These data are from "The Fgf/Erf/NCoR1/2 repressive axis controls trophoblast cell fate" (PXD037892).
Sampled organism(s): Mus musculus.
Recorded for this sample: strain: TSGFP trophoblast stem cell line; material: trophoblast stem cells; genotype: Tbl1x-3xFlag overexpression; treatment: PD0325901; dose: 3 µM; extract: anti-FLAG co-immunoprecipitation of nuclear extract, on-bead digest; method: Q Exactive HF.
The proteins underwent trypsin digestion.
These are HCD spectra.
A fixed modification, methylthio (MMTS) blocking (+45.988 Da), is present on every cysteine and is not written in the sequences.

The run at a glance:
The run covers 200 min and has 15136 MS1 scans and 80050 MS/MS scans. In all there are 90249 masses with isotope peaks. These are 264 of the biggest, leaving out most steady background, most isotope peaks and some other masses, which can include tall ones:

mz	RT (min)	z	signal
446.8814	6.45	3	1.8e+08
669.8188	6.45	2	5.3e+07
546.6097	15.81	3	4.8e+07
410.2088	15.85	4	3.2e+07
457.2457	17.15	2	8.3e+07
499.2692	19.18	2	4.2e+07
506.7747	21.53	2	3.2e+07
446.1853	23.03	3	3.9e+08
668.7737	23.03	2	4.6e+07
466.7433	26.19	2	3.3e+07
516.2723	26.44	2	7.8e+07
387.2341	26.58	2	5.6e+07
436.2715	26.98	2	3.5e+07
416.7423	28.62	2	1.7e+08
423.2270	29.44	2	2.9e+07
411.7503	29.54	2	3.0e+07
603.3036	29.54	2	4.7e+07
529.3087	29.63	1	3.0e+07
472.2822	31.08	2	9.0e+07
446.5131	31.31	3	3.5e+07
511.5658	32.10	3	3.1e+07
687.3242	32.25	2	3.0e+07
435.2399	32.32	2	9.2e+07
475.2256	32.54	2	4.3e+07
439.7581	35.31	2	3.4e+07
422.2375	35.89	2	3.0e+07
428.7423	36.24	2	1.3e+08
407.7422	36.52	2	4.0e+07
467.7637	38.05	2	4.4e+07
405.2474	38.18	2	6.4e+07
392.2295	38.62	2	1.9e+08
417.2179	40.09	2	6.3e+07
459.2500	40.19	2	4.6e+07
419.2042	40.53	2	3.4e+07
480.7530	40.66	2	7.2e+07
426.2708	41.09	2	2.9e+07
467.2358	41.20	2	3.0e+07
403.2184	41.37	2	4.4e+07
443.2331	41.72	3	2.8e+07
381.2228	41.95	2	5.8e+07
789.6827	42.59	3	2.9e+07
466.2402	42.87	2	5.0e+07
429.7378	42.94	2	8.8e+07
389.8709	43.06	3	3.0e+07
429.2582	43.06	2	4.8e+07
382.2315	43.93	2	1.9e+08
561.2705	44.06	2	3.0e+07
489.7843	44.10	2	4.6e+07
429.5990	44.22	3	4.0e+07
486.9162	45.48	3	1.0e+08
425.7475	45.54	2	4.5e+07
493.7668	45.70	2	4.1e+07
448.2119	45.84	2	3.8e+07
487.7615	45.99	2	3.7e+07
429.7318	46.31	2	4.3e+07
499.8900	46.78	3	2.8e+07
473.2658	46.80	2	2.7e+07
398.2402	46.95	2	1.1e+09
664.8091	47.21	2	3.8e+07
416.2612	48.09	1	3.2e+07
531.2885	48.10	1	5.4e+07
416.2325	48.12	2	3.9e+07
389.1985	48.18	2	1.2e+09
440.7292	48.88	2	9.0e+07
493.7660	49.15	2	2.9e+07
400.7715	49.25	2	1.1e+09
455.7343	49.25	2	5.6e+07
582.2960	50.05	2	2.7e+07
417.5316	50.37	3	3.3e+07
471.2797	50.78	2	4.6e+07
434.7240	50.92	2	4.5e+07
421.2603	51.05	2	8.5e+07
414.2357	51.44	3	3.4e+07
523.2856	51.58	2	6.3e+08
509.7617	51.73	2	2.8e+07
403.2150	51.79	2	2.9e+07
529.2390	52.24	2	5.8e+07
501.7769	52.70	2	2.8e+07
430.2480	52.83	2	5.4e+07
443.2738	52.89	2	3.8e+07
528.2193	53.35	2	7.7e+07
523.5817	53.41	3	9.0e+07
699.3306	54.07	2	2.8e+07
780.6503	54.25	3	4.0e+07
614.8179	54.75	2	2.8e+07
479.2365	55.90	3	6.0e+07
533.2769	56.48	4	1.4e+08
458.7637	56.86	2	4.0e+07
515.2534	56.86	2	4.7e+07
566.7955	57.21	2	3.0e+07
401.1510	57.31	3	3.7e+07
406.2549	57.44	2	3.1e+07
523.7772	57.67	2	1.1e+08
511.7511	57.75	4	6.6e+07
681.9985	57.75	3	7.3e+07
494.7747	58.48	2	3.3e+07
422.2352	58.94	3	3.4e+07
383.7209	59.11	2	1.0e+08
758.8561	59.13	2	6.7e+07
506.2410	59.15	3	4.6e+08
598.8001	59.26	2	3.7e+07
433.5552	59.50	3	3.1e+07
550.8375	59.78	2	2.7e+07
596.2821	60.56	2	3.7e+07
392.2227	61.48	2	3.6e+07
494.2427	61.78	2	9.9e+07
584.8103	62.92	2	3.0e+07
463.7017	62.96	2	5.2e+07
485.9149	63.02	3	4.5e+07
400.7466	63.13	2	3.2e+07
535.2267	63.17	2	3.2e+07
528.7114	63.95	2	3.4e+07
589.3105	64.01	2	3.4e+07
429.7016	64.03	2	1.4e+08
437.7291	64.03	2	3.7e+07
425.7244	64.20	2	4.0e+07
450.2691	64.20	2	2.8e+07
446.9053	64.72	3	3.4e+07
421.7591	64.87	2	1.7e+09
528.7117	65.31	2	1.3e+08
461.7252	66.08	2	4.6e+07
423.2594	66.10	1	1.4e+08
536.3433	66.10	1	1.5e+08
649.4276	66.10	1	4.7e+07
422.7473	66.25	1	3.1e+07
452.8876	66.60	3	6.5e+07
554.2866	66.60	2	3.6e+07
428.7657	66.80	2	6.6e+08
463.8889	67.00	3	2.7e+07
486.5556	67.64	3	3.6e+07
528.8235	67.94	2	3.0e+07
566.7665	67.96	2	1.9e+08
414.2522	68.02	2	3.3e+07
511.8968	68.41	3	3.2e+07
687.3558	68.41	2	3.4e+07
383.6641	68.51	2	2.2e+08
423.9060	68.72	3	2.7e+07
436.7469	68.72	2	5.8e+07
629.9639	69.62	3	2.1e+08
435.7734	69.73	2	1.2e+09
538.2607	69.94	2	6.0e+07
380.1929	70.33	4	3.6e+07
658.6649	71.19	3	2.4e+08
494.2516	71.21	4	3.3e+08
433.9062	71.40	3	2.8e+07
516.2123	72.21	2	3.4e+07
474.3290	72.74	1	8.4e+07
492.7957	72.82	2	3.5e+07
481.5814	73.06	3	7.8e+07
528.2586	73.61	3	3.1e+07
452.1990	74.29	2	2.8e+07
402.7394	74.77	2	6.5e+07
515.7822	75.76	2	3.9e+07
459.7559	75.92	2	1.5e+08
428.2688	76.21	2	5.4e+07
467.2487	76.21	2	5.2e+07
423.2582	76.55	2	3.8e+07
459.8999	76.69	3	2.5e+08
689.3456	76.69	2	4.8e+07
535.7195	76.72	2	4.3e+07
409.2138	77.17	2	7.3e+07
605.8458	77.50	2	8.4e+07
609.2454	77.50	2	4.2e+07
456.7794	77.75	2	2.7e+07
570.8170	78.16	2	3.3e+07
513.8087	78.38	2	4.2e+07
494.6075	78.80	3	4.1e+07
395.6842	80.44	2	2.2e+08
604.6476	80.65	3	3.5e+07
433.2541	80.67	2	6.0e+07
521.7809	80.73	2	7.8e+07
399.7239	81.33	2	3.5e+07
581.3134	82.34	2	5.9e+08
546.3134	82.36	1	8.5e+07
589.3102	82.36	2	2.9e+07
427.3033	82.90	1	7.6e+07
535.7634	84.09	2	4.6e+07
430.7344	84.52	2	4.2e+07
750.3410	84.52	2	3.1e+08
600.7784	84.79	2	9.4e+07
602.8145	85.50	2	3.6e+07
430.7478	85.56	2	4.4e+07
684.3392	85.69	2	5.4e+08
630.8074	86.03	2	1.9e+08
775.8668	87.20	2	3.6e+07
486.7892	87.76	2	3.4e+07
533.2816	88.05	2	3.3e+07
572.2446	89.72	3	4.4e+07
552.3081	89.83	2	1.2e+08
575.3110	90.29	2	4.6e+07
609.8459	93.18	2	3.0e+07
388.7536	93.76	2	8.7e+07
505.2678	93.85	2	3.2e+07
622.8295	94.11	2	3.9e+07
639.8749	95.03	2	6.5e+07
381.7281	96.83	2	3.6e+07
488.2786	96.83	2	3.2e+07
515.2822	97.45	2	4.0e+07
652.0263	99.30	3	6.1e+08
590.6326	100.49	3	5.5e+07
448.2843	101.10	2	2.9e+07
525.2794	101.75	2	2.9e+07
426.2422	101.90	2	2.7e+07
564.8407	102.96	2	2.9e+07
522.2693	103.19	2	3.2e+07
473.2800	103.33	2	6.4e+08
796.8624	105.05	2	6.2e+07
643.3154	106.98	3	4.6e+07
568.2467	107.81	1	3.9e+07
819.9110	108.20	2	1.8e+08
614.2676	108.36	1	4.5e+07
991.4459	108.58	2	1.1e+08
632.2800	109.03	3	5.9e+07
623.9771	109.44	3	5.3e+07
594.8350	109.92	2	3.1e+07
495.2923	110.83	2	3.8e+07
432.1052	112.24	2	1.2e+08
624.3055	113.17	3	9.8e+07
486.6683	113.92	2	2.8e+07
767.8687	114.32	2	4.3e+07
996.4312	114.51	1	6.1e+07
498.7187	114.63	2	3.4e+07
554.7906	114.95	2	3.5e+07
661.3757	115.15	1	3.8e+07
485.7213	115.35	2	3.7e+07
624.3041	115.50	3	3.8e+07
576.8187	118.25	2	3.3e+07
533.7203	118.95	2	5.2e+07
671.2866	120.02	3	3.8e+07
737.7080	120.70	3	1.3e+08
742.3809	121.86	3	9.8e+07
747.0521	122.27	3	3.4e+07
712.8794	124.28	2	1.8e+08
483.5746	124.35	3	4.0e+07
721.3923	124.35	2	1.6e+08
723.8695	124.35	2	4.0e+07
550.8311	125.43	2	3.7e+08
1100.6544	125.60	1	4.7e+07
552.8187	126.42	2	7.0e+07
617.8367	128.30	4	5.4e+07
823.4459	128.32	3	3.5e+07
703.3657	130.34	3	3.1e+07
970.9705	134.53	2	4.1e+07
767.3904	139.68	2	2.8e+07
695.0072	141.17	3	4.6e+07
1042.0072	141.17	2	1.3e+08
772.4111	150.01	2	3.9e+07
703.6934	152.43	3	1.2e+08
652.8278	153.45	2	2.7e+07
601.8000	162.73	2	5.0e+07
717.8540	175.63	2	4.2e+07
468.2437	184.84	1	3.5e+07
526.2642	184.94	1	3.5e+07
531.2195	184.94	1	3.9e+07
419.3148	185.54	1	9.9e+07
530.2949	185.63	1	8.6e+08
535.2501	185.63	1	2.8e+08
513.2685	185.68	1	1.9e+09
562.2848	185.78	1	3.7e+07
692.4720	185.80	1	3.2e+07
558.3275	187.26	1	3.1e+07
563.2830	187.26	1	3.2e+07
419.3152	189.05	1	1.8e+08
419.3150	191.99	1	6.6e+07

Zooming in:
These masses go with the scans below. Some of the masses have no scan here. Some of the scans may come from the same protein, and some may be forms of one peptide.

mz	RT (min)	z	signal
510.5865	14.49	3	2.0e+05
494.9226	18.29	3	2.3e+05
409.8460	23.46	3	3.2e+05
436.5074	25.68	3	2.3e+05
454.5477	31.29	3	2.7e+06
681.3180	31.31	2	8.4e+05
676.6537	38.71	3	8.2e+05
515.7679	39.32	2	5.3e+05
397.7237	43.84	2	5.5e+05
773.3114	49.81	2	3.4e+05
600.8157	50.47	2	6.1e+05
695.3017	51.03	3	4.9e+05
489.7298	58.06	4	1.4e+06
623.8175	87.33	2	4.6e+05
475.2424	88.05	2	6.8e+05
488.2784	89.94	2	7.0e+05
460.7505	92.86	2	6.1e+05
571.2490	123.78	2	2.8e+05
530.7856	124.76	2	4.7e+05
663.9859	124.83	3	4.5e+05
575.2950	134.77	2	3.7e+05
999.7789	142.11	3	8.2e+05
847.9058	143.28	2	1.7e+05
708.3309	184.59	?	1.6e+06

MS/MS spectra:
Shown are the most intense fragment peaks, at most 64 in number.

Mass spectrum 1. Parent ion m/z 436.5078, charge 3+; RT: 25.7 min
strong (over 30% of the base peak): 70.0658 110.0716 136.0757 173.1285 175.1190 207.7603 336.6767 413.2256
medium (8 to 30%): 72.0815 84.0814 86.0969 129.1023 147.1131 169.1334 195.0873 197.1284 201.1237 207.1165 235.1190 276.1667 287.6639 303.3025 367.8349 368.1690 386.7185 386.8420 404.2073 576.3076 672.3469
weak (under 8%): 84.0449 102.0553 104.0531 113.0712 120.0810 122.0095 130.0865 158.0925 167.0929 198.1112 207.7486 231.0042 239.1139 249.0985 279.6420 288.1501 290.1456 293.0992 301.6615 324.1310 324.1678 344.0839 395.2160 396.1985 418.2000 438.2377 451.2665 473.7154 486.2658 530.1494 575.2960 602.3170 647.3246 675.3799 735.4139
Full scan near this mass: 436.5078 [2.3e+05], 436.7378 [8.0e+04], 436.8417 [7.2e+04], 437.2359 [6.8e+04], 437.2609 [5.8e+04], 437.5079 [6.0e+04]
Ion assignments: 175.1190 = y1, 276.1667 = y2, 413.2256 = y3, 207.1165 = y3 2+, 647.3246 = y5, 324.1678 = y5 2+, 418.2000 = y7 2+, 367.8349 = y9 3+, 386.8420 = y10 3+, 344.0839 = b3, 530.1494 = b5, 158.0925 = y1-NH3, 395.2160 = y3-H2O, 396.1985 = y3-NH3, 198.1112 = y3-H2O 2+, 279.6420 = y4-H2O 2+, 473.7154 = y8-H2O 2+, 122.0095 = a1, 324.1310 = internal-GHE, 84.0449 = imm. E-H2O, 102.0553 = imm. E, 104.0531 = imm. M, 110.0716 = imm. H, 136.0757 = imm. Y, 368.1690 = y9 3+ isotope
Suggested sequence: CGHEGMAYHTR
Match probability: 99%
Source protein: DNA-directed RNA polymerase I subunit RPA12 (Polr1h, Q791N7)

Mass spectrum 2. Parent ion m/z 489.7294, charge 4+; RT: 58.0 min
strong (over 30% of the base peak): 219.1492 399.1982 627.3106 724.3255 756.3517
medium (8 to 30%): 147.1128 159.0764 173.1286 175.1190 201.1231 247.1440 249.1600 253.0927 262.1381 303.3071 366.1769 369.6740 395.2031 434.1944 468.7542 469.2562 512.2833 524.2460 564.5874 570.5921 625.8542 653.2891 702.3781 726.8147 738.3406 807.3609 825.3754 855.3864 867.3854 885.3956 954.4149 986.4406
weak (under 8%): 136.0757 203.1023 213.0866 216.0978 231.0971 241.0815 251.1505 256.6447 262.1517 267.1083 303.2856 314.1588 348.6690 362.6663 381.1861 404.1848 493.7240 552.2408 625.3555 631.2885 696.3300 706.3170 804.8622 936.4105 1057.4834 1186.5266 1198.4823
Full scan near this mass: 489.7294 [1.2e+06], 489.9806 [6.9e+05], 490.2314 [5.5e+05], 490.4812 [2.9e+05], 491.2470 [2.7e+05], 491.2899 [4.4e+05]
Ion assignments: 147.1128 = y1, 262.1381 = y2, 399.1982 = y3, 512.2833 = y4, 256.6447 = y4 2+, 627.3106 = y5, 314.1588 = y5 2+, 756.3517 = y6, 885.3956 = y7, 986.4406 = y8, 493.7240 = y8 2+, 1057.4834 = y9, 1186.5266 = y10, 726.8147 = y12 2+, 804.8622 = y14 2+, 855.3864 = y15 2+, 570.5921 = y15 3+, 247.1440 = b2, 381.1861 = y3-H2O, 738.3406 = y6-H2O, 369.6740 = y6-H2O 2+, 867.3854 = y7-H2O, 434.1944 = y7-H2O 2+, 219.1492 = a2, 159.0764 = internal-TG, 173.1286 = internal-VT-CO, 201.1231 = internal-VT, 203.1023 = internal-TE-CO, 213.0866 = internal-TE-H2O, 231.0971 = internal-TE, 251.1505 = internal-IH, 253.0927 = internal-HD, 267.1083 = internal-HE, 366.1769 = internal-VHE, 395.2031 = internal-TGVH
Suggested sequence: FVTGVHEEATEEDIHDK
Match probability: 99%
Source protein: RNA-binding protein 8A (Rbm8a, Q9CWZ3)

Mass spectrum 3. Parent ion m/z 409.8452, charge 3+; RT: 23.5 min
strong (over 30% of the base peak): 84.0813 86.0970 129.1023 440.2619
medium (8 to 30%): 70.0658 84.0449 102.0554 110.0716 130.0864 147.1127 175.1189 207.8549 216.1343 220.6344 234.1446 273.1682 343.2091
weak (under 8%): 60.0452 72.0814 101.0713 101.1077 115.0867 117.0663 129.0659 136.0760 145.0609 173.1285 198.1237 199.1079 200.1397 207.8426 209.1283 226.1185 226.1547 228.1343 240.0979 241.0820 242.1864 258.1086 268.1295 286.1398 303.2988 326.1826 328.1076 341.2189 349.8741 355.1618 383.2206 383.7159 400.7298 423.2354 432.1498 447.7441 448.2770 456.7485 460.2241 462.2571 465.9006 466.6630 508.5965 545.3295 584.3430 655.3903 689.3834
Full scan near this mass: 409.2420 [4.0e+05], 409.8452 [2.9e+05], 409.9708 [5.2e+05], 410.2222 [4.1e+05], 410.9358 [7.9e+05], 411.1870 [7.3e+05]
Ion assignments: 147.1127 = y1, 448.2770 = y4, 545.3295 = y5, 273.1682 = y5 2+, 145.0609 = b2, 129.1023 = y1-H2O, 130.0864 = y1-NH3, 242.1864 = y2-H2O, 432.1498 = b8-H2O 2+, 60.0452 = a1, 117.0663 = a2, 268.1295 = internal-PTS-H2O, 286.1398 = internal-PTS, 70.0658 = imm. P, 84.0813 = imm. K-NH3, 86.0970 = imm. L/I, 101.1077 = imm. K, 110.0716 = imm. H
Suggested sequence: SGDHCHPTSIK
Match probability: 90%
Source protein: Transcription factor 20 (Tcf20, Q9EPQ8)

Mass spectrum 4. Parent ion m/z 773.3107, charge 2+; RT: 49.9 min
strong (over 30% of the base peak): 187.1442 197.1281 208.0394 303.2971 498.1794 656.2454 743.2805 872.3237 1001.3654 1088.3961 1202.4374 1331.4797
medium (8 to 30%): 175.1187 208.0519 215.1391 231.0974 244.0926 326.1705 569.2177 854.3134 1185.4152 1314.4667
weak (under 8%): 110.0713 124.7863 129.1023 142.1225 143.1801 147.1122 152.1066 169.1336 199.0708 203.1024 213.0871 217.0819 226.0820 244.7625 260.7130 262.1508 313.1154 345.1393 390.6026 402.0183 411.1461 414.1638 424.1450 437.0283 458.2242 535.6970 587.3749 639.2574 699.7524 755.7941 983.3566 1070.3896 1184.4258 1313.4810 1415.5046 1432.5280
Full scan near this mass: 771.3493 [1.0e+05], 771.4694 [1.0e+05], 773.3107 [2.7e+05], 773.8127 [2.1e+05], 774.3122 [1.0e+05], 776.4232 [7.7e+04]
Ion assignments: 175.1187 = y1, 262.1508 = y2, 411.1461 = y3, 498.1794 = y4, 569.2177 = y5, 656.2454 = y6, 743.2805 = y7, 872.3237 = y8, 1001.3654 = y9, 1088.3961 = y10, 1202.4374 = y11, 1331.4797 = y12, 1432.5280 = y13, 215.1391 = b2, 458.2242 = b4, 854.3134 = y8-H2O, 983.3566 = y9-H2O, 1070.3896 = y10-H2O, 535.6970 = y10-H2O 2+, 1184.4258 = y11-H2O, 1185.4152 = y11-NH3, 1313.4810 = y12-H2O, 1314.4667 = y12-NH3, 1415.5046 = y13-NH3, 197.1281 = b2-H2O, 326.1705 = b3-H2O, 187.1442 = a2, 199.0708 = internal-SE-H2O, 203.1024 = internal-TE-CO, 213.0871 = internal-TE-H2O, 217.0819 = internal-SE, 226.0820 = internal-EN-H2O, 231.0974 = internal-TE, 244.0926 = internal-EN, 345.1393 = internal-TEN
Suggested sequence: LTENSEESSASCSR
Match probability: 99%
Source protein: CWF19-like protein 2 (Cwf19l2, Q8BG79)

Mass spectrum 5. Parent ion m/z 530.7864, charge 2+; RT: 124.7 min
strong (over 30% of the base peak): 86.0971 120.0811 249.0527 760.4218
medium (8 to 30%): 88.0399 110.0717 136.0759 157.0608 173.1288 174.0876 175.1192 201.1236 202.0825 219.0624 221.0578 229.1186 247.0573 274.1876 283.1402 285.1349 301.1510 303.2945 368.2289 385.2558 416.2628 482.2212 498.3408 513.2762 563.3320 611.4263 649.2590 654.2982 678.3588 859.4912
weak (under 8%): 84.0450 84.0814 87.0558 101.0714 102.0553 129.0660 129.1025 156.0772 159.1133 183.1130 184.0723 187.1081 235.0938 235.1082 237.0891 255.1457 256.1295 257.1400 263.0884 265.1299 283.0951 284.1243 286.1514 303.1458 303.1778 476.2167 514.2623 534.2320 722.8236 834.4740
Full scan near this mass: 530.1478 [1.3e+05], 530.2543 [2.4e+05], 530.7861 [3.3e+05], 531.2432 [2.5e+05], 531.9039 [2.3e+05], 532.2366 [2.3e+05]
Ion assignments: 175.1192 = y1, 385.2558 = y3, 498.3408 = y4, 611.4263 = y5, 760.4218 = y6, 859.4912 = y7, 202.0825 = b2, 301.1510 = b3, 368.2289 = y3-NH3, 184.0723 = b2-H2O, 283.1402 = b3-H2O, 284.1243 = b3-NH3, 87.0558 = a1, 174.0876 = a2, 159.1133 = internal-SV-CO, 187.1081 = internal-SV, 235.0938 = internal-CI-CO, 263.0884 = internal-CI, 86.0971 = imm. L/I
Suggested sequence: NSVCIIPLR
Match probability: 99%
Source protein: U3 small nucleolar RNA-interacting protein 2 (Rrp9, Q91WM3)

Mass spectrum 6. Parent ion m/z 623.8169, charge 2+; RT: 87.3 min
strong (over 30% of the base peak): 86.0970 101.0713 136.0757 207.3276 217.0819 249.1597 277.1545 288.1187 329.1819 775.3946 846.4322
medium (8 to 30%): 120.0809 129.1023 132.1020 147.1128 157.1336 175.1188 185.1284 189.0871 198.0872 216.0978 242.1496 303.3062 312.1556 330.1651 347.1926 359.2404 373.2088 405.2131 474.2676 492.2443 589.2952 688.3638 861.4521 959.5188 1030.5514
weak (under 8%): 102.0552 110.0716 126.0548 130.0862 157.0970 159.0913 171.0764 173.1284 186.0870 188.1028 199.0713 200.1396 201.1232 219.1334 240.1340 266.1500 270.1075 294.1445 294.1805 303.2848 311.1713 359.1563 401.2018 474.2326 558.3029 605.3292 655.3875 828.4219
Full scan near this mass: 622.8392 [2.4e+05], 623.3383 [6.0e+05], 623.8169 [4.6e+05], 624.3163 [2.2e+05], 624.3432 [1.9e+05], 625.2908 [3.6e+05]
Ion assignments: 175.1188 = y1, 359.2404 = y3, 474.2676 = y4, 589.2952 = y5, 688.3638 = y6, 775.3946 = y7, 846.4322 = y8, 959.5188 = y9, 1030.5514 = y10, 217.0819 = b2, 288.1187 = b3, 401.2018 = b4, 828.4219 = y8-H2O, 199.0713 = b2-H2O, 270.1075 = b3-H2O, 189.0871 = a2, 373.2088 = a4, 157.1336 = internal-AI-CO, 185.1284 = internal-AI, 86.0970 = imm. L/I, 102.0552 = imm. E
Suggested sequence: SEAIASVDDAIR
Match probability: 99%
Source protein: Epidermal growth factor receptor kinase substrate 8-like protein 2 (Eps8l2, Q99K30)

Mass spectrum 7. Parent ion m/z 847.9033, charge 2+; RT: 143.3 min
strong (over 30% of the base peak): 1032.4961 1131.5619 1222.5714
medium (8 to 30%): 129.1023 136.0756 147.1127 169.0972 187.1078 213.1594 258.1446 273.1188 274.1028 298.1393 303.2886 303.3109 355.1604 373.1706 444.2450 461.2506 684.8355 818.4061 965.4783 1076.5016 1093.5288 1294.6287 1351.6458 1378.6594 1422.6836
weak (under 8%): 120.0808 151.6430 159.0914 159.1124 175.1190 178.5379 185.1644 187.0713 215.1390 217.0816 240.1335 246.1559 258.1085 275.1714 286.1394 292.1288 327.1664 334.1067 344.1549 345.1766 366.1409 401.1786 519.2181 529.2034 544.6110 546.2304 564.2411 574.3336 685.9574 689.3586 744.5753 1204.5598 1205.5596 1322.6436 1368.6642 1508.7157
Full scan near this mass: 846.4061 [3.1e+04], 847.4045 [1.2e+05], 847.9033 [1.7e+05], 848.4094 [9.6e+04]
Ion assignments: 175.1190 = y1, 246.1559 = y2, 1032.4961 = y9, 1131.5619 = y10, 1294.6287 = y11, 1351.6458 = y12, 1422.6836 = y13, 273.1188 = b3, 344.1549 = b4, 401.1786 = b5, 564.2411 = b6, 546.2304 = b6-H2O, 292.1288 = internal-AGY, 136.0756 = imm. Y
Suggested sequence: SGQAGYVPCNILAEAR
Match probability: 90%
Source protein: Epidermal growth factor receptor kinase substrate 8-like protein 2 (Eps8l2, Q99K30)
Likely also present: VSEGVEQFEDIWQK, charge 2, m/z 847.41; its peaks: 147.1127 = y1, 187.1078 = b2, 275.1714 = y2, 373.1706 = b4, 461.2506 = y3, 574.3336 = y4, 689.3586 = y5, 818.4061 = y6, 965.4783 = y7, 1093.5288 = y8, 1222.5714 = y9, 1378.6594 = y11

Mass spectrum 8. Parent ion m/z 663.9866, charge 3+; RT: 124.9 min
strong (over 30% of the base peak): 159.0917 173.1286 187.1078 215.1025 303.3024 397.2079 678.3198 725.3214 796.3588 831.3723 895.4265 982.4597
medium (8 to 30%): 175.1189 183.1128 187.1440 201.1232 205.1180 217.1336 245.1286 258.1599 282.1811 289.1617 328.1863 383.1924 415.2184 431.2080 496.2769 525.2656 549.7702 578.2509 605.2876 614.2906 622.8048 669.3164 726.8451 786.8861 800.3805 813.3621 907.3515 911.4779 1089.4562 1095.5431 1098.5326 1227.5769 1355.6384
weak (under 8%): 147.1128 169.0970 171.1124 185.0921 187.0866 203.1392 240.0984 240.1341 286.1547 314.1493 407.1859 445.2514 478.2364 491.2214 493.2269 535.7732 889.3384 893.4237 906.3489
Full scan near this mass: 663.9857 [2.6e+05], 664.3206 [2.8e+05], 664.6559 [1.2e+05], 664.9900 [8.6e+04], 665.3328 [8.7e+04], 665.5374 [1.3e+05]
Ion assignments: 205.1180 = y2, 895.4265 = y16 2+, 831.3723 = b8, 493.2269 = b10 2+, 1098.5326 = b11, 549.7702 = b11 2+, 1227.5769 = b12, 614.2906 = b12 2+, 1355.6384 = b13, 678.3198 = b13 2+, 726.8451 = b14 2+, 800.3805 = b15 2+, 893.4237 = b16 2+, 187.1078 = y2-H2O, 314.1493 = b6-H2O 2+, 813.3621 = b8-H2O, 407.1859 = b8-H2O 2+, 605.2876 = b12-H2O 2+, 669.3164 = b13-H2O 2+, 171.1124 = internal-GL, 217.1336 = internal-PF-CO, 245.1286 = internal-PF, 258.1599 = internal-WV-CO, 286.1547 = internal-WV, 397.2079 = internal-EPGL, 431.2080 = internal-PFW, 525.2656 = internal-PGLEQ, 159.0917 = imm. W
Suggested sequence: EAHGLHGEPGLEQPFWVS
Match probability: 99%
Source protein: U3 small nucleolar RNA-interacting protein 2 (Rrp9, Q91WM3)

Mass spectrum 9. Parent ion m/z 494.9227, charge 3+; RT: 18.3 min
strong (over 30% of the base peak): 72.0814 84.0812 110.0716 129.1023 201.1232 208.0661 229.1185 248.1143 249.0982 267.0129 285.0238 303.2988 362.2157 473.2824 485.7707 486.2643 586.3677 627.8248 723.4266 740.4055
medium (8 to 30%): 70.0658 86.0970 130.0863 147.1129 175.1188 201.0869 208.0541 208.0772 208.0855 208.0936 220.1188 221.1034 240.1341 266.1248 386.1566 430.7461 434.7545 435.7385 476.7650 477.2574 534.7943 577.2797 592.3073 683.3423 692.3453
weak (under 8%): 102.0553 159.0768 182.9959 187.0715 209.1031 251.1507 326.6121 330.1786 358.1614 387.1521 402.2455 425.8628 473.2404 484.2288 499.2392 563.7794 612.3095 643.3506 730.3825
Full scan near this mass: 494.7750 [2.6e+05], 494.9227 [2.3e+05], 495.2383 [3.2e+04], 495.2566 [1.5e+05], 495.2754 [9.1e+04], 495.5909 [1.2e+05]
Ion assignments: 147.1129 = y1, 643.3506 = y6, 740.4055 = y7, 434.7545 = y8 2+, 534.7943 = y10 2+, 592.3073 = y11 2+, 627.8248 = y12 2+, 692.3453 = y13 2+, 229.1185 = b2, 129.1023 = y1-H2O, 130.0863 = y1-NH3, 683.3423 = y13-H2O 2+, 201.1232 = a2, 387.1521 = internal-EADA, 70.0658 = imm. P, 72.0814 = imm. V, 84.0812 = imm. K-NH3, 102.0553 = imm. E
Suggested sequence: VEADAEKPGPADRK
Match probability: 99%
Source protein: Rho guanine nucleotide exchange factor 1 (Arhgef1, Q61210)

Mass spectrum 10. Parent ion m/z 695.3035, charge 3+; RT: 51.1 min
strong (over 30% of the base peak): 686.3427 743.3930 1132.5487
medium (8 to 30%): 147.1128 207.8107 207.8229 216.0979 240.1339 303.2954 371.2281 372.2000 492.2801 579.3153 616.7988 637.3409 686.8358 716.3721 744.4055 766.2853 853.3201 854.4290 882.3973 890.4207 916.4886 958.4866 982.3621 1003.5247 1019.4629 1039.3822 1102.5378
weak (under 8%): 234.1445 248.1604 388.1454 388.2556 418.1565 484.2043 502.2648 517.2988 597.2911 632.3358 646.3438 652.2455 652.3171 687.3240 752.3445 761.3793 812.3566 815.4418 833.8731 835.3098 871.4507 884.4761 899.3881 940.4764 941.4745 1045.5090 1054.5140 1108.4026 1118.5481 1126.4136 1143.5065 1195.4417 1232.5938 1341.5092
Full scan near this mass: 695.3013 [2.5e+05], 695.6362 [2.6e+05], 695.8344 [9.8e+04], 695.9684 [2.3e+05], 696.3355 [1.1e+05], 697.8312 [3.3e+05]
Ion assignments: 147.1128 = y1, 388.2556 = y3, 517.2988 = y4, 646.3438 = y5, 743.3930 = y6, 372.2000 = y6 2+, 871.4507 = y7, 958.4866 = y8, 1045.5090 = y9, 1102.5378 = y10, 652.2455 = b6, 766.2853 = b7, 853.3201 = b8, 982.3621 = b9, 1039.3822 = b10, 1126.4136 = b11, 1341.5092 = b13, 371.2281 = y3-NH3, 854.4290 = y7-NH3, 940.4764 = y8-H2O, 835.3098 = b8-H2O, 418.1565 = b8-H2O 2+, 1108.4026 = b11-H2O, 1195.4417 = b12-H2O, 216.0979 = internal-TN, 388.1454 = internal-NSEG, 484.2043 = internal-QPEE, 597.2911 = internal-PEEQL, 941.4745 = y8-H2O isotope
Suggested sequence: KADSCTNSEGSSQPEEQLK
Match probability: 99%
Source protein: Transcription factor 20 (Tcf20, Q9EPQ8)

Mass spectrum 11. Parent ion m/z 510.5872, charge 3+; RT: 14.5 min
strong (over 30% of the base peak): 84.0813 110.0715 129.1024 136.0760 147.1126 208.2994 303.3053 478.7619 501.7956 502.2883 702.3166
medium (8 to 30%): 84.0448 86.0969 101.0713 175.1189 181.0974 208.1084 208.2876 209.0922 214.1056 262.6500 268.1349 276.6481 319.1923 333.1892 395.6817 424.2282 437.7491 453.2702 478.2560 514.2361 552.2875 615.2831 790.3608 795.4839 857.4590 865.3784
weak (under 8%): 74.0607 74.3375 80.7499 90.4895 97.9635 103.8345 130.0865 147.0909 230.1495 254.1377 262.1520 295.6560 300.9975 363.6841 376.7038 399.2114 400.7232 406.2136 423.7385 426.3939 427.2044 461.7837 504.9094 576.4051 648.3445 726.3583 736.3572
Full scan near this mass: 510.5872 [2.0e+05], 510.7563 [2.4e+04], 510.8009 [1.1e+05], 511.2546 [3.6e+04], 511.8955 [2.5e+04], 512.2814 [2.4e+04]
Ion assignments: 175.1189 = y1, 427.2044 = y3, 214.1056 = y3 2+, 514.2361 = y4, 615.2831 = y5, 702.3166 = y6, 865.3784 = y7, 424.2282 = b4, 552.2875 = b5, 276.6481 = b5 2+, 333.1892 = b6 2+, 268.1349 = b5-NH3 2+, 648.3445 = b6-NH3, 504.9094 = precursor-NH3 3+, 74.0607 = imm. T, 84.0448 = imm. Q-NH3, 84.0813 = imm. K-NH3, 86.0969 = imm. L/I, 101.0713 = imm. Q, 110.0715 = imm. H, 136.0760 = imm. Y
Suggested sequence: KGTHQLYSTSHDR
Match probability: 99%
Source protein: U3 small nucleolar RNA-interacting protein 2 (Rrp9, Q91WM3)

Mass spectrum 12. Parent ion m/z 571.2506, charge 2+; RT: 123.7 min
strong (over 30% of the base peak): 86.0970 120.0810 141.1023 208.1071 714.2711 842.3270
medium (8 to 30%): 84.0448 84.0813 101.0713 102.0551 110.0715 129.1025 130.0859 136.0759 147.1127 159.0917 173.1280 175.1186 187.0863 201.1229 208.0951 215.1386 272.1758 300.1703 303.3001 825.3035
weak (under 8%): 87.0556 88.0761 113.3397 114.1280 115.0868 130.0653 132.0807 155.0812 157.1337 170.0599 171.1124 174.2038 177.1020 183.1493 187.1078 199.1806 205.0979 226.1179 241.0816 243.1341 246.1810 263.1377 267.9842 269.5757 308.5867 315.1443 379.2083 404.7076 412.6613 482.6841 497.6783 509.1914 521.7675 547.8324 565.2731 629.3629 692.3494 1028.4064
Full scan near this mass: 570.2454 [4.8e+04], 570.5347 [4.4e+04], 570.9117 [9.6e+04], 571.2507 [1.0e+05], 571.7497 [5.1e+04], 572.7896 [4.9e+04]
Ion assignments: 175.1186 = y1, 379.2083 = y3, 565.2731 = y5, 714.2711 = y6, 842.3270 = y7, 1028.4064 = y8, 300.1703 = b2, 825.3035 = y7-NH3, 412.6613 = y7-H2O 2+, 272.1758 = a2, 177.1020 = internal-GF-CO, 205.0979 = internal-GF, 315.1443 = internal-WQ, 84.0448 = imm. E-H2O, 86.0970 = imm. L/I, 101.0713 = imm. Q, 102.0551 = imm. E, 120.0810 = imm. F, 159.0917 = imm. W
Suggested sequence: LWQCGEGFR
Match probability: 99%
Source protein: U3 small nucleolar RNA-interacting protein 2 (Rrp9, Q91WM3)

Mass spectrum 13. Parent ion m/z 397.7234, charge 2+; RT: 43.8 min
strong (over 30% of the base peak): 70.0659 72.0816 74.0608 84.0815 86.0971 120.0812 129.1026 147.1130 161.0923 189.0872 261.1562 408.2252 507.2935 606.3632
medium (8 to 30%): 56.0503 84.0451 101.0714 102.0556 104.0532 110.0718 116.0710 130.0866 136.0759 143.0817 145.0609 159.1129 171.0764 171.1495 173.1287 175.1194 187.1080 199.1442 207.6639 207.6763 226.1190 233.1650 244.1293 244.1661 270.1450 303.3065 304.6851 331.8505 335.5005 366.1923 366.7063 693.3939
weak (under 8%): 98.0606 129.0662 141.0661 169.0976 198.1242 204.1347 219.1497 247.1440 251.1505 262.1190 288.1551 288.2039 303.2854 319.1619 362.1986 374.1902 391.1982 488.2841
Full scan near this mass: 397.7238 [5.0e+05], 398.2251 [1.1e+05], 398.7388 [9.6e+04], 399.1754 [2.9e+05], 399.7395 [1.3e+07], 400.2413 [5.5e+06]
Ion assignments: 147.1130 = y1, 261.1562 = y2, 408.2252 = y3, 507.2935 = y4, 606.3632 = y5, 693.3939 = y6, 189.0872 = b2, 288.1551 = b3, 129.1026 = y1-H2O, 130.0866 = y1-NH3, 244.1293 = y2-NH3, 391.1982 = y3-NH3, 171.0764 = b2-H2O, 270.1450 = b3-H2O, 74.0608 = a1, 161.0923 = a2, 159.1129 = internal-SV-CO, 169.0976 = internal-SV-H2O, 171.1495 = internal-VV-CO, 187.1080 = internal-SV, 199.1442 = internal-VV, 219.1497 = internal-VF-CO, 247.1440 = internal-VF, 262.1190 = internal-FN, 72.0816 = imm. V, 84.0815 = imm. K-NH3, 120.0812 = imm. F
Suggested sequence: TSVVFNK
Match probability: 99%
Source protein: DNA-directed RNA polymerase I subunit RPA12 (Polr1h, Q791N7)

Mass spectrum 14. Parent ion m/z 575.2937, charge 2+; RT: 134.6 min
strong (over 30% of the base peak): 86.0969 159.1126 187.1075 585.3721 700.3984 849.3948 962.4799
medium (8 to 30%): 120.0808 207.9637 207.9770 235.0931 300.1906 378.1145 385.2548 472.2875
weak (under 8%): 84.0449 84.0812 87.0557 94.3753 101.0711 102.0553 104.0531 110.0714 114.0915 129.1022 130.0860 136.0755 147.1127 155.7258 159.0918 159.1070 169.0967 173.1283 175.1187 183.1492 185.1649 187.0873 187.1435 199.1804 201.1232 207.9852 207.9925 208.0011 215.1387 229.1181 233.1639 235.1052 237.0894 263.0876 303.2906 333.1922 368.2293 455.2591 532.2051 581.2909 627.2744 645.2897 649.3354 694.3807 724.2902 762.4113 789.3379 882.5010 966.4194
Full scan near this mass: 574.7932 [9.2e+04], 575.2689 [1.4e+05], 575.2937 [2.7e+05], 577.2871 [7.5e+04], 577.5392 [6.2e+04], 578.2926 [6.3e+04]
Ion assignments: 175.1187 = y1, 385.2548 = y3, 472.2875 = y4, 585.3721 = y5, 700.3984 = y6, 849.3948 = y7, 962.4799 = y8, 187.1075 = b2, 300.1906 = b3, 368.2293 = y3-NH3, 455.2591 = y4-NH3, 169.0967 = b2-H2O, 159.1126 = a2, 173.1283 = internal-IS-CO, 201.1232 = internal-IS, 229.1181 = internal-DI, 235.0931 = internal-IC-CO, 263.0876 = internal-IC, 378.1145 = internal-ICD, 86.0969 = imm. L/I
Suggested sequence: SVICDISPLR as its M+1 isotope
Match probability: 99%
Source protein: Transcription factor 20 (Tcf20, Q9EPQ8)

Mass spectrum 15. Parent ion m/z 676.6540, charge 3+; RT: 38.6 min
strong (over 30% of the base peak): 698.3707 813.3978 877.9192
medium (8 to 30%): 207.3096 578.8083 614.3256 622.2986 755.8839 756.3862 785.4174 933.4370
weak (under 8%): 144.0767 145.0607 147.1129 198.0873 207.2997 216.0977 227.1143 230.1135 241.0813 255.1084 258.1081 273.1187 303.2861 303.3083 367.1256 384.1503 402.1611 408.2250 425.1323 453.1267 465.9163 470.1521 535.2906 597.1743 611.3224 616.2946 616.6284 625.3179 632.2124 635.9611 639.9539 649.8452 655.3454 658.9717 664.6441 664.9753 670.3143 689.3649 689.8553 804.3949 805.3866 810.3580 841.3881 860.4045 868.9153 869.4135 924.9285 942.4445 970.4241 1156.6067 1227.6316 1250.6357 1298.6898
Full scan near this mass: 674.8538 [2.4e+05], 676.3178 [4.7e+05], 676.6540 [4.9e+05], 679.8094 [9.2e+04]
Ion assignments: 147.1129 = y1, 785.4174 = y8, 535.2906 = y10 2+, 1156.6067 = y11, 578.8083 = y11 2+, 614.3256 = y12 2+, 1298.6898 = y13, 649.8452 = y13 2+, 698.3707 = y14 2+, 755.8839 = y15 2+, 813.3978 = y16 2+, 877.9192 = y17 2+, 145.0607 = b2, 273.1187 = b3, 402.1611 = b4, 632.2124 = b6, 689.3649 = y14-H2O 2+, 689.8553 = y14-NH3 2+, 804.3949 = y16-H2O 2+, 868.9153 = y17-H2O 2+, 869.4135 = y17-NH3 2+, 933.4370 = y18-NH3 2+, 255.1084 = b3-H2O, 384.1503 = b4-H2O, 810.3580 = b16-H2O 2+, 670.3143 = precursor-H2O 3+, 198.0873 = internal-SQ-H2O, 216.0977 = internal-SQ, 230.1135 = internal-AAS, 258.1081 = internal-QE, 611.3224 = internal-PAASQR, 756.3862 = y15 2+ isotope
Suggested sequence: GSQEDDPAASQRPPSNSGVK as its M+1 isotope
Match probability: 99%
Source protein: Transcription factor 20 (Tcf20, Q9EPQ8)

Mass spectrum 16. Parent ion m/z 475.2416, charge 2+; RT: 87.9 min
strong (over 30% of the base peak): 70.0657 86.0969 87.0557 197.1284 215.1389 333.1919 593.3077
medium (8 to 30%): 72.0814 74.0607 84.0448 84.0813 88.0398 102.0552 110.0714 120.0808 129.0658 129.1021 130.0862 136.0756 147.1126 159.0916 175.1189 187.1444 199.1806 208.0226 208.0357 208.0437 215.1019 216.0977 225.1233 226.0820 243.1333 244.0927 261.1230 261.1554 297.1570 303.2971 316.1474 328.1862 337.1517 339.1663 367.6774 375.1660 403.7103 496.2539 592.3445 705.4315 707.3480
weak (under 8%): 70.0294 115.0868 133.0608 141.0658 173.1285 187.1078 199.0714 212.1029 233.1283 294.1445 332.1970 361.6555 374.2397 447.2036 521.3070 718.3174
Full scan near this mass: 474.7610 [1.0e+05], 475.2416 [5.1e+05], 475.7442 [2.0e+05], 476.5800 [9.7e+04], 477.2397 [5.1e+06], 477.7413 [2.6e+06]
Ion assignments: 147.1126 = y1, 333.1919 = y2, 496.2539 = y3, 593.3077 = y4, 297.1570 = y4 2+, 707.3480 = y5, 243.1333 = b2, 129.1021 = y1-H2O, 130.0862 = y1-NH3, 225.1233 = b2-H2O, 339.1663 = b3-H2O, 102.0552 = a1, 215.1389 = a2, 212.1029 = internal-NP, 233.1283 = internal-PY-CO, 261.1230 = internal-PY, 375.1660 = internal-NPY, 447.2036 = internal-PYW, 70.0657 = imm. P, 84.0448 = imm. E-H2O, 84.0813 = imm. K-NH3, 86.0969 = imm. L/I, 87.0557 = imm. N, 136.0756 = imm. Y, 159.0916 = imm. W
Suggested sequence: ELNPYWK
Match probability: 99%
Source protein: CWF19-like protein 2 (Cwf19l2, Q8BG79)

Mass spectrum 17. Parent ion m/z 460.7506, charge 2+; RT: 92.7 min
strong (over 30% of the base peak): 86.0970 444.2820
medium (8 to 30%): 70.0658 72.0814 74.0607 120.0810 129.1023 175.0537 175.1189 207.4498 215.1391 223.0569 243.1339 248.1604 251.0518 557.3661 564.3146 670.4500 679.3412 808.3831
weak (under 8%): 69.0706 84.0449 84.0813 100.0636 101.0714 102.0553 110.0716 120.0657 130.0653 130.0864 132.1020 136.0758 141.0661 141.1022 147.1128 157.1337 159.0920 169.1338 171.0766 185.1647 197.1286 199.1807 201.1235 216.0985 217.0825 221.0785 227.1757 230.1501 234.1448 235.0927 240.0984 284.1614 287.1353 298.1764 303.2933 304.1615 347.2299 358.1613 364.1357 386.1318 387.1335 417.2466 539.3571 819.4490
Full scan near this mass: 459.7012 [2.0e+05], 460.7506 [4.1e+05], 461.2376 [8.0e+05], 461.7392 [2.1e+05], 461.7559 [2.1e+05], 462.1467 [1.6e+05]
Ion assignments: 147.1128 = y1, 248.1604 = y2, 347.2299 = y3, 444.2820 = y4, 557.3661 = y5, 670.4500 = y6, 819.4490 = y7, 251.0518 = b2, 364.1357 = b3, 129.1023 = y1-H2O, 130.0864 = y1-NH3, 230.1501 = y2-H2O, 539.3571 = y5-H2O, 74.0607 = a1, 223.0569 = a2, 169.1338 = internal-PV-CO, 197.1286 = internal-PV, 199.1807 = internal-IL-CO, 201.1235 = internal-VT, 227.1757 = internal-IL, 298.1764 = internal-PVT, 70.0658 = imm. P, 72.0814 = imm. V, 84.0813 = imm. K-NH3, 86.0970 = imm. L/I
Suggested sequence: TCILPVTK
Match probability: 99%
Source protein: CWF19-like protein 2 (Cwf19l2, Q8BG79)
Likely also present: IEDFLER, charge 2, m/z 461.24; its peaks: 175.1189 = y1, 243.1339 = b2, 304.1615 = y2, 358.1613 = b3, 417.2466 = y3, 564.3146 = y4, 679.3412 = y5, 808.3831 = y6

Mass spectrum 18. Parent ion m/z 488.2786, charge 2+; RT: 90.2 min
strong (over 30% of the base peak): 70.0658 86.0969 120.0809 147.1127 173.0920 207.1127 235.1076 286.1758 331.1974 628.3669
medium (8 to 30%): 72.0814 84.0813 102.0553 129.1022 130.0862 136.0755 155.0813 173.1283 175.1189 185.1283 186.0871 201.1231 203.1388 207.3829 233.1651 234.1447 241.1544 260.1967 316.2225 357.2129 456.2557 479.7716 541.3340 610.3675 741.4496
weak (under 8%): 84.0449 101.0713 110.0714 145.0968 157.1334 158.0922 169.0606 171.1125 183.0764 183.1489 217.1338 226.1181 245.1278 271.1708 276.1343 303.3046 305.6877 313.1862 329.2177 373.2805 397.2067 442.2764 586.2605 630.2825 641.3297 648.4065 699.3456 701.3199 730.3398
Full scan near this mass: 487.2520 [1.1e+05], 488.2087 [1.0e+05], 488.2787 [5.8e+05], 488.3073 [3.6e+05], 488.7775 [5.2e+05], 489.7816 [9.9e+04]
Ion assignments: 147.1127 = y1, 234.1447 = y2, 331.1974 = y3, 541.3340 = y5, 271.1708 = y5 2+, 628.3669 = y6, 741.4496 = y7, 235.1076 = b2, 129.1022 = y1-H2O, 130.0862 = y1-NH3, 313.1862 = y3-H2O, 207.1127 = a2, 173.1283 = internal-IS-CO, 201.1231 = internal-IS, 70.0658 = imm. P, 84.0813 = imm. K-NH3, 86.0969 = imm. L/I, 120.0809 = imm. F
Suggested sequence: SFISPIPSK
Match probability: 99%
Source protein: Transcription factor 20 (Tcf20, Q9EPQ8)

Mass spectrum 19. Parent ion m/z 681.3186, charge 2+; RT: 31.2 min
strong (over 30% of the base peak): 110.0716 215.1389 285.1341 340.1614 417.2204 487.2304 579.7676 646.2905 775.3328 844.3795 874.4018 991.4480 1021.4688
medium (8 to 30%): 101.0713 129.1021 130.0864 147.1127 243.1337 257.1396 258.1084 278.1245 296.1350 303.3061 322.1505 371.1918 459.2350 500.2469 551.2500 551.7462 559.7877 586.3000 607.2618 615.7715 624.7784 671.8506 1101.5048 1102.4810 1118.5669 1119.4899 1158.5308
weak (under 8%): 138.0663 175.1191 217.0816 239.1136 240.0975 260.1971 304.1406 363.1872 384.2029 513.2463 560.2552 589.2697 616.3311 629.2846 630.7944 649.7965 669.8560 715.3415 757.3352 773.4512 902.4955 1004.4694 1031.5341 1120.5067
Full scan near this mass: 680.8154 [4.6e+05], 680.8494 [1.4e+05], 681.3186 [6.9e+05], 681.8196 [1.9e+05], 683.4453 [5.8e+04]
Ion assignments: 147.1127 = y1, 363.1872 = y3, 500.2469 = y4, 629.2846 = y5, 844.3795 = y7, 991.4480 = y8, 560.2552 = y9 2+, 624.7784 = y10 2+, 243.1337 = b2, 371.1918 = b3, 129.1021 = y1-H2O, 130.0864 = y1-NH3, 1101.5048 = y9-H2O, 1102.4810 = y9-NH3, 551.2500 = y9-H2O 2+, 551.7462 = y9-NH3 2+, 615.7715 = y10-H2O 2+, 715.3415 = b6-H2O, 215.1389 = a2, 101.0713 = imm. Q, 110.0716 = imm. H
Suggested sequence: IEQFSQEHSEK
Match probability: 99%
Source protein: CWF19-like protein 2 (Cwf19l2, Q8BG79)
Likely also present: TTHFVEGGDAGNR, charge 2, m/z 680.82; its peaks: 175.1191 = y1, 340.1614 = b3, 417.2204 = y4, 487.2304 = b4, 586.3000 = b5, 589.2697 = y6, 646.2905 = y7, 775.3328 = y8, 874.4018 = y9, 1021.4688 = y10, 1158.5308 = y11

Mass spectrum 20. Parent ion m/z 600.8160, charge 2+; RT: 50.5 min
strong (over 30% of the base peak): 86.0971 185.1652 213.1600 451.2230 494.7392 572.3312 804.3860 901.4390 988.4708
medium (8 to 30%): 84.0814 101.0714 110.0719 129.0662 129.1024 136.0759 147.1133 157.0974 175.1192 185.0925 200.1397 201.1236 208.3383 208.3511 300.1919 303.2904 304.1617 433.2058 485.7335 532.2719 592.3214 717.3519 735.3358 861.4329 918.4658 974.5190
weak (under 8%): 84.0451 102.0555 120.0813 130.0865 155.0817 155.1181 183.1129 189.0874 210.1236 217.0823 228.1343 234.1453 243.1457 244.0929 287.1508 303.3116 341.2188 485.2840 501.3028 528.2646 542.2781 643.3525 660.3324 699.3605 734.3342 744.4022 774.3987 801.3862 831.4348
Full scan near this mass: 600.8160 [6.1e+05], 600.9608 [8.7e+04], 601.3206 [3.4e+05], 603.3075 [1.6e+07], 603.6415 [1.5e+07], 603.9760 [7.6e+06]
Ion assignments: 175.1192 = y1, 304.1617 = y2, 433.2058 = y3, 532.2719 = y4, 660.3324 = y5, 717.3519 = y6, 804.3860 = y7, 901.4390 = y8, 451.2230 = y8 2+, 988.4708 = y9, 494.7392 = y9 2+, 213.1600 = b2, 300.1919 = b3, 485.7335 = y9-H2O 2+, 542.2781 = y10-H2O 2+, 185.1652 = a2, 157.0974 = internal-SP-CO, 183.1129 = internal-LS-H2O, 185.0925 = internal-SP, 201.1236 = internal-LS, 84.0451 = imm. E-H2O, 86.0971 = imm. L/I, 101.0714 = imm. Q, 102.0555 = imm. E
Suggested sequence: VLSPSGQVEER
Match probability: 99%
Source protein: rRNA methyltransferase 3, mitochondrial (Mrm3, Q5ND52)
Likely also present: QVLSGSEGPVTK, charge 2, m/z 601.33; its peaks: 147.1133 = y1, 228.1343 = b2, 341.2188 = b3, 501.3028 = y5, 774.3987 = y8, 861.4329 = y9, 974.5190 = y10

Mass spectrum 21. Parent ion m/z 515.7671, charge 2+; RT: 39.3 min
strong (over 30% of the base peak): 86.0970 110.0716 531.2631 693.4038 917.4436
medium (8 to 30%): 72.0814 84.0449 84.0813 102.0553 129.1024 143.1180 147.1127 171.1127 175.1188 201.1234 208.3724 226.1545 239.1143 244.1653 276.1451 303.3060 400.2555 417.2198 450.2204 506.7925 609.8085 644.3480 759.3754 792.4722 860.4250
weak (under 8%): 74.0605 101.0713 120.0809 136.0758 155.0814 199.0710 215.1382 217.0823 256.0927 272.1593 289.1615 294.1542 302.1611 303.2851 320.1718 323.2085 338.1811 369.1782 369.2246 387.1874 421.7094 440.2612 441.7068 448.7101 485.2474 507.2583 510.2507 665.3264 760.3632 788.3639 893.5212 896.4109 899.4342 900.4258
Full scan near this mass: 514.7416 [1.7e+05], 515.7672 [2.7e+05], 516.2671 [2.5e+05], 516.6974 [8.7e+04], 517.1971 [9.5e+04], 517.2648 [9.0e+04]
Ion assignments: 175.1188 = y1, 289.1615 = y2, 417.2198 = y3, 531.2631 = y4, 644.3480 = y5, 759.3754 = y6, 860.4250 = y7, 917.4436 = y8, 171.1127 = b2, 272.1593 = b3, 387.1874 = b4, 421.7094 = y7-H2O 2+, 899.4342 = y8-H2O, 450.2204 = y8-H2O 2+, 369.1782 = b4-H2O, 143.1180 = a2, 244.1653 = a3, 507.2583 = precursor-NH3 2+, 199.0710 = internal-TD-H2O, 217.0823 = internal-TD, 74.0605 = imm. T, 84.0449 = imm. Q-NH3, 86.0970 = imm. L/I, 101.0713 = imm. Q
Suggested sequence: IGTDINQNR
Match probability: 99%
Source protein: CWF19-like protein 2 (Cwf19l2, Q8BG79)

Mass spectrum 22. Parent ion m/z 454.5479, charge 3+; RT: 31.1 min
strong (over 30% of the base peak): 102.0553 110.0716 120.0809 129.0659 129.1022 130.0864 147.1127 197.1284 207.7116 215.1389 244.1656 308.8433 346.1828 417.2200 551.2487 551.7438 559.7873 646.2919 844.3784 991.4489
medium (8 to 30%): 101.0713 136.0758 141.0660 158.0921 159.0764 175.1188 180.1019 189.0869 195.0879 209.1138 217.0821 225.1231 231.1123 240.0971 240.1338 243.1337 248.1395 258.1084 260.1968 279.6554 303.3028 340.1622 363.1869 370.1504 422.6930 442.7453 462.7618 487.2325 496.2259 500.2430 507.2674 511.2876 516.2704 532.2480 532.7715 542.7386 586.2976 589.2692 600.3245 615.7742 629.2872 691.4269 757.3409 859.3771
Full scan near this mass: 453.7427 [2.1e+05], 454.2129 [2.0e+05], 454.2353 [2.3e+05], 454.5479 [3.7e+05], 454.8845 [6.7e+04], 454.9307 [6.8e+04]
The same neutral mass as scan 19, at another charge and at about the same time. Shared peaks include that scan's b2, y1, y3, y4, y5, y7 and y8.
Ion assignments: 147.1127 = y1, 363.1869 = y3, 500.2430 = y4, 629.2872 = y5, 757.3409 = y6, 844.3784 = y7, 422.6930 = y7 2+, 991.4489 = y8, 496.2259 = y8 2+, 243.1337 = b2, 129.1022 = y1-H2O, 130.0864 = y1-NH3, 551.2487 = y9-H2O 2+, 551.7438 = y9-NH3 2+, 615.7742 = y10-H2O 2+, 225.1231 = b2-H2O, 215.1389 = a2, 101.0713 = imm. Q, 102.0553 = imm. E, 110.0716 = imm. H, 120.0809 = imm. F
Suggested sequence: IEQFSQEHSEK
Match probability: 99%
Source protein: CWF19-like protein 2 (Cwf19l2, Q8BG79)

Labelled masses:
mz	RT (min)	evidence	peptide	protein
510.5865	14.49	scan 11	KGTHQLYSTSHDR	Rrp9
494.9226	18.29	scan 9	VEADAEKPGPADRK	Arhgef1
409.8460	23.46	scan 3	SGDHCHPTSIK	Tcf20
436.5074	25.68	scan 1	CGHEGMAYHTR	Polr1h
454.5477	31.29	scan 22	IEQFSQEHSEK	Cwf19l2
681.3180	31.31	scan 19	IEQFSQEHSEK	Cwf19l2
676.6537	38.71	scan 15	GSQEDDPAASQRPPSNSGVK as its M+1 isotope	Tcf20
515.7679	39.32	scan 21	IGTDINQNR	Cwf19l2
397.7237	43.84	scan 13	TSVVFNK	Polr1h
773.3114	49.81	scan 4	LTENSEESSASCSR	Cwf19l2
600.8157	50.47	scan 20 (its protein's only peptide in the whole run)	VLSPSGQVEER	Mrm3 (rests on one peptide)
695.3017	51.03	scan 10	KADSCTNSEGSSQPEEQLK	Tcf20
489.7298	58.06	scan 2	FVTGVHEEATEEDIHDK	Rbm8a
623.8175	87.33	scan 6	SEAIASVDDAIR	Eps8l2
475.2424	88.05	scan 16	ELNPYWK	Cwf19l2
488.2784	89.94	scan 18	SFISPIPSK	Tcf20
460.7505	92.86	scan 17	TCILPVTK	Cwf19l2
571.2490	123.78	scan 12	LWQCGEGFR	Rrp9
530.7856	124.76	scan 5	NSVCIIPLR	Rrp9
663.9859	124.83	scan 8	EAHGLHGEPGLEQPFWVS	Rrp9
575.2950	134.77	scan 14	SVICDISPLR as its M+1 isotope	Tcf20
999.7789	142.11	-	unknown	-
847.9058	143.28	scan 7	SGQAGYVPCNILAEAR	Eps8l2
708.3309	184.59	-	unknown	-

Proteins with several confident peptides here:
- Scans 1 and 13: 2 peptides of DNA-directed RNA polymerase I subunit RPA12 (Polr1h, Q791N7). These scans cover residues 54-60 and 87-97 of its 123 residues.
- Scans 3, 10, 14, 15 and 18: 5 peptides of Transcription factor 20 (Tcf20, Q9EPQ8). These scans cover residues 523-541, 655-674, 894-903, 975-985 and 1287-1295 of its 1987 residues.
- Scans 4, 16, 17, 19, 21 and 22: 5 peptides of CWF19-like protein 2 (Cwf19l2, Q8BG79). These scans cover residues 63-73, 194-200, 210-217, 401-414 and 601-609 of its 887 residues.
- Scans 5, 8, 11 and 12: 4 peptides of U3 small nucleolar RNA-interacting protein 2 (Rrp9, Q91WM3). These scans cover residues 251-263, 363-380, 402-410 and 457-465 of its 475 residues.
- Scans 6 and 7: 2 peptides of Epidermal growth factor receptor kinase substrate 8-like protein 2 (Eps8l2, Q99K30). These scans cover residues 65-76 and 538-553 of its 729 residues.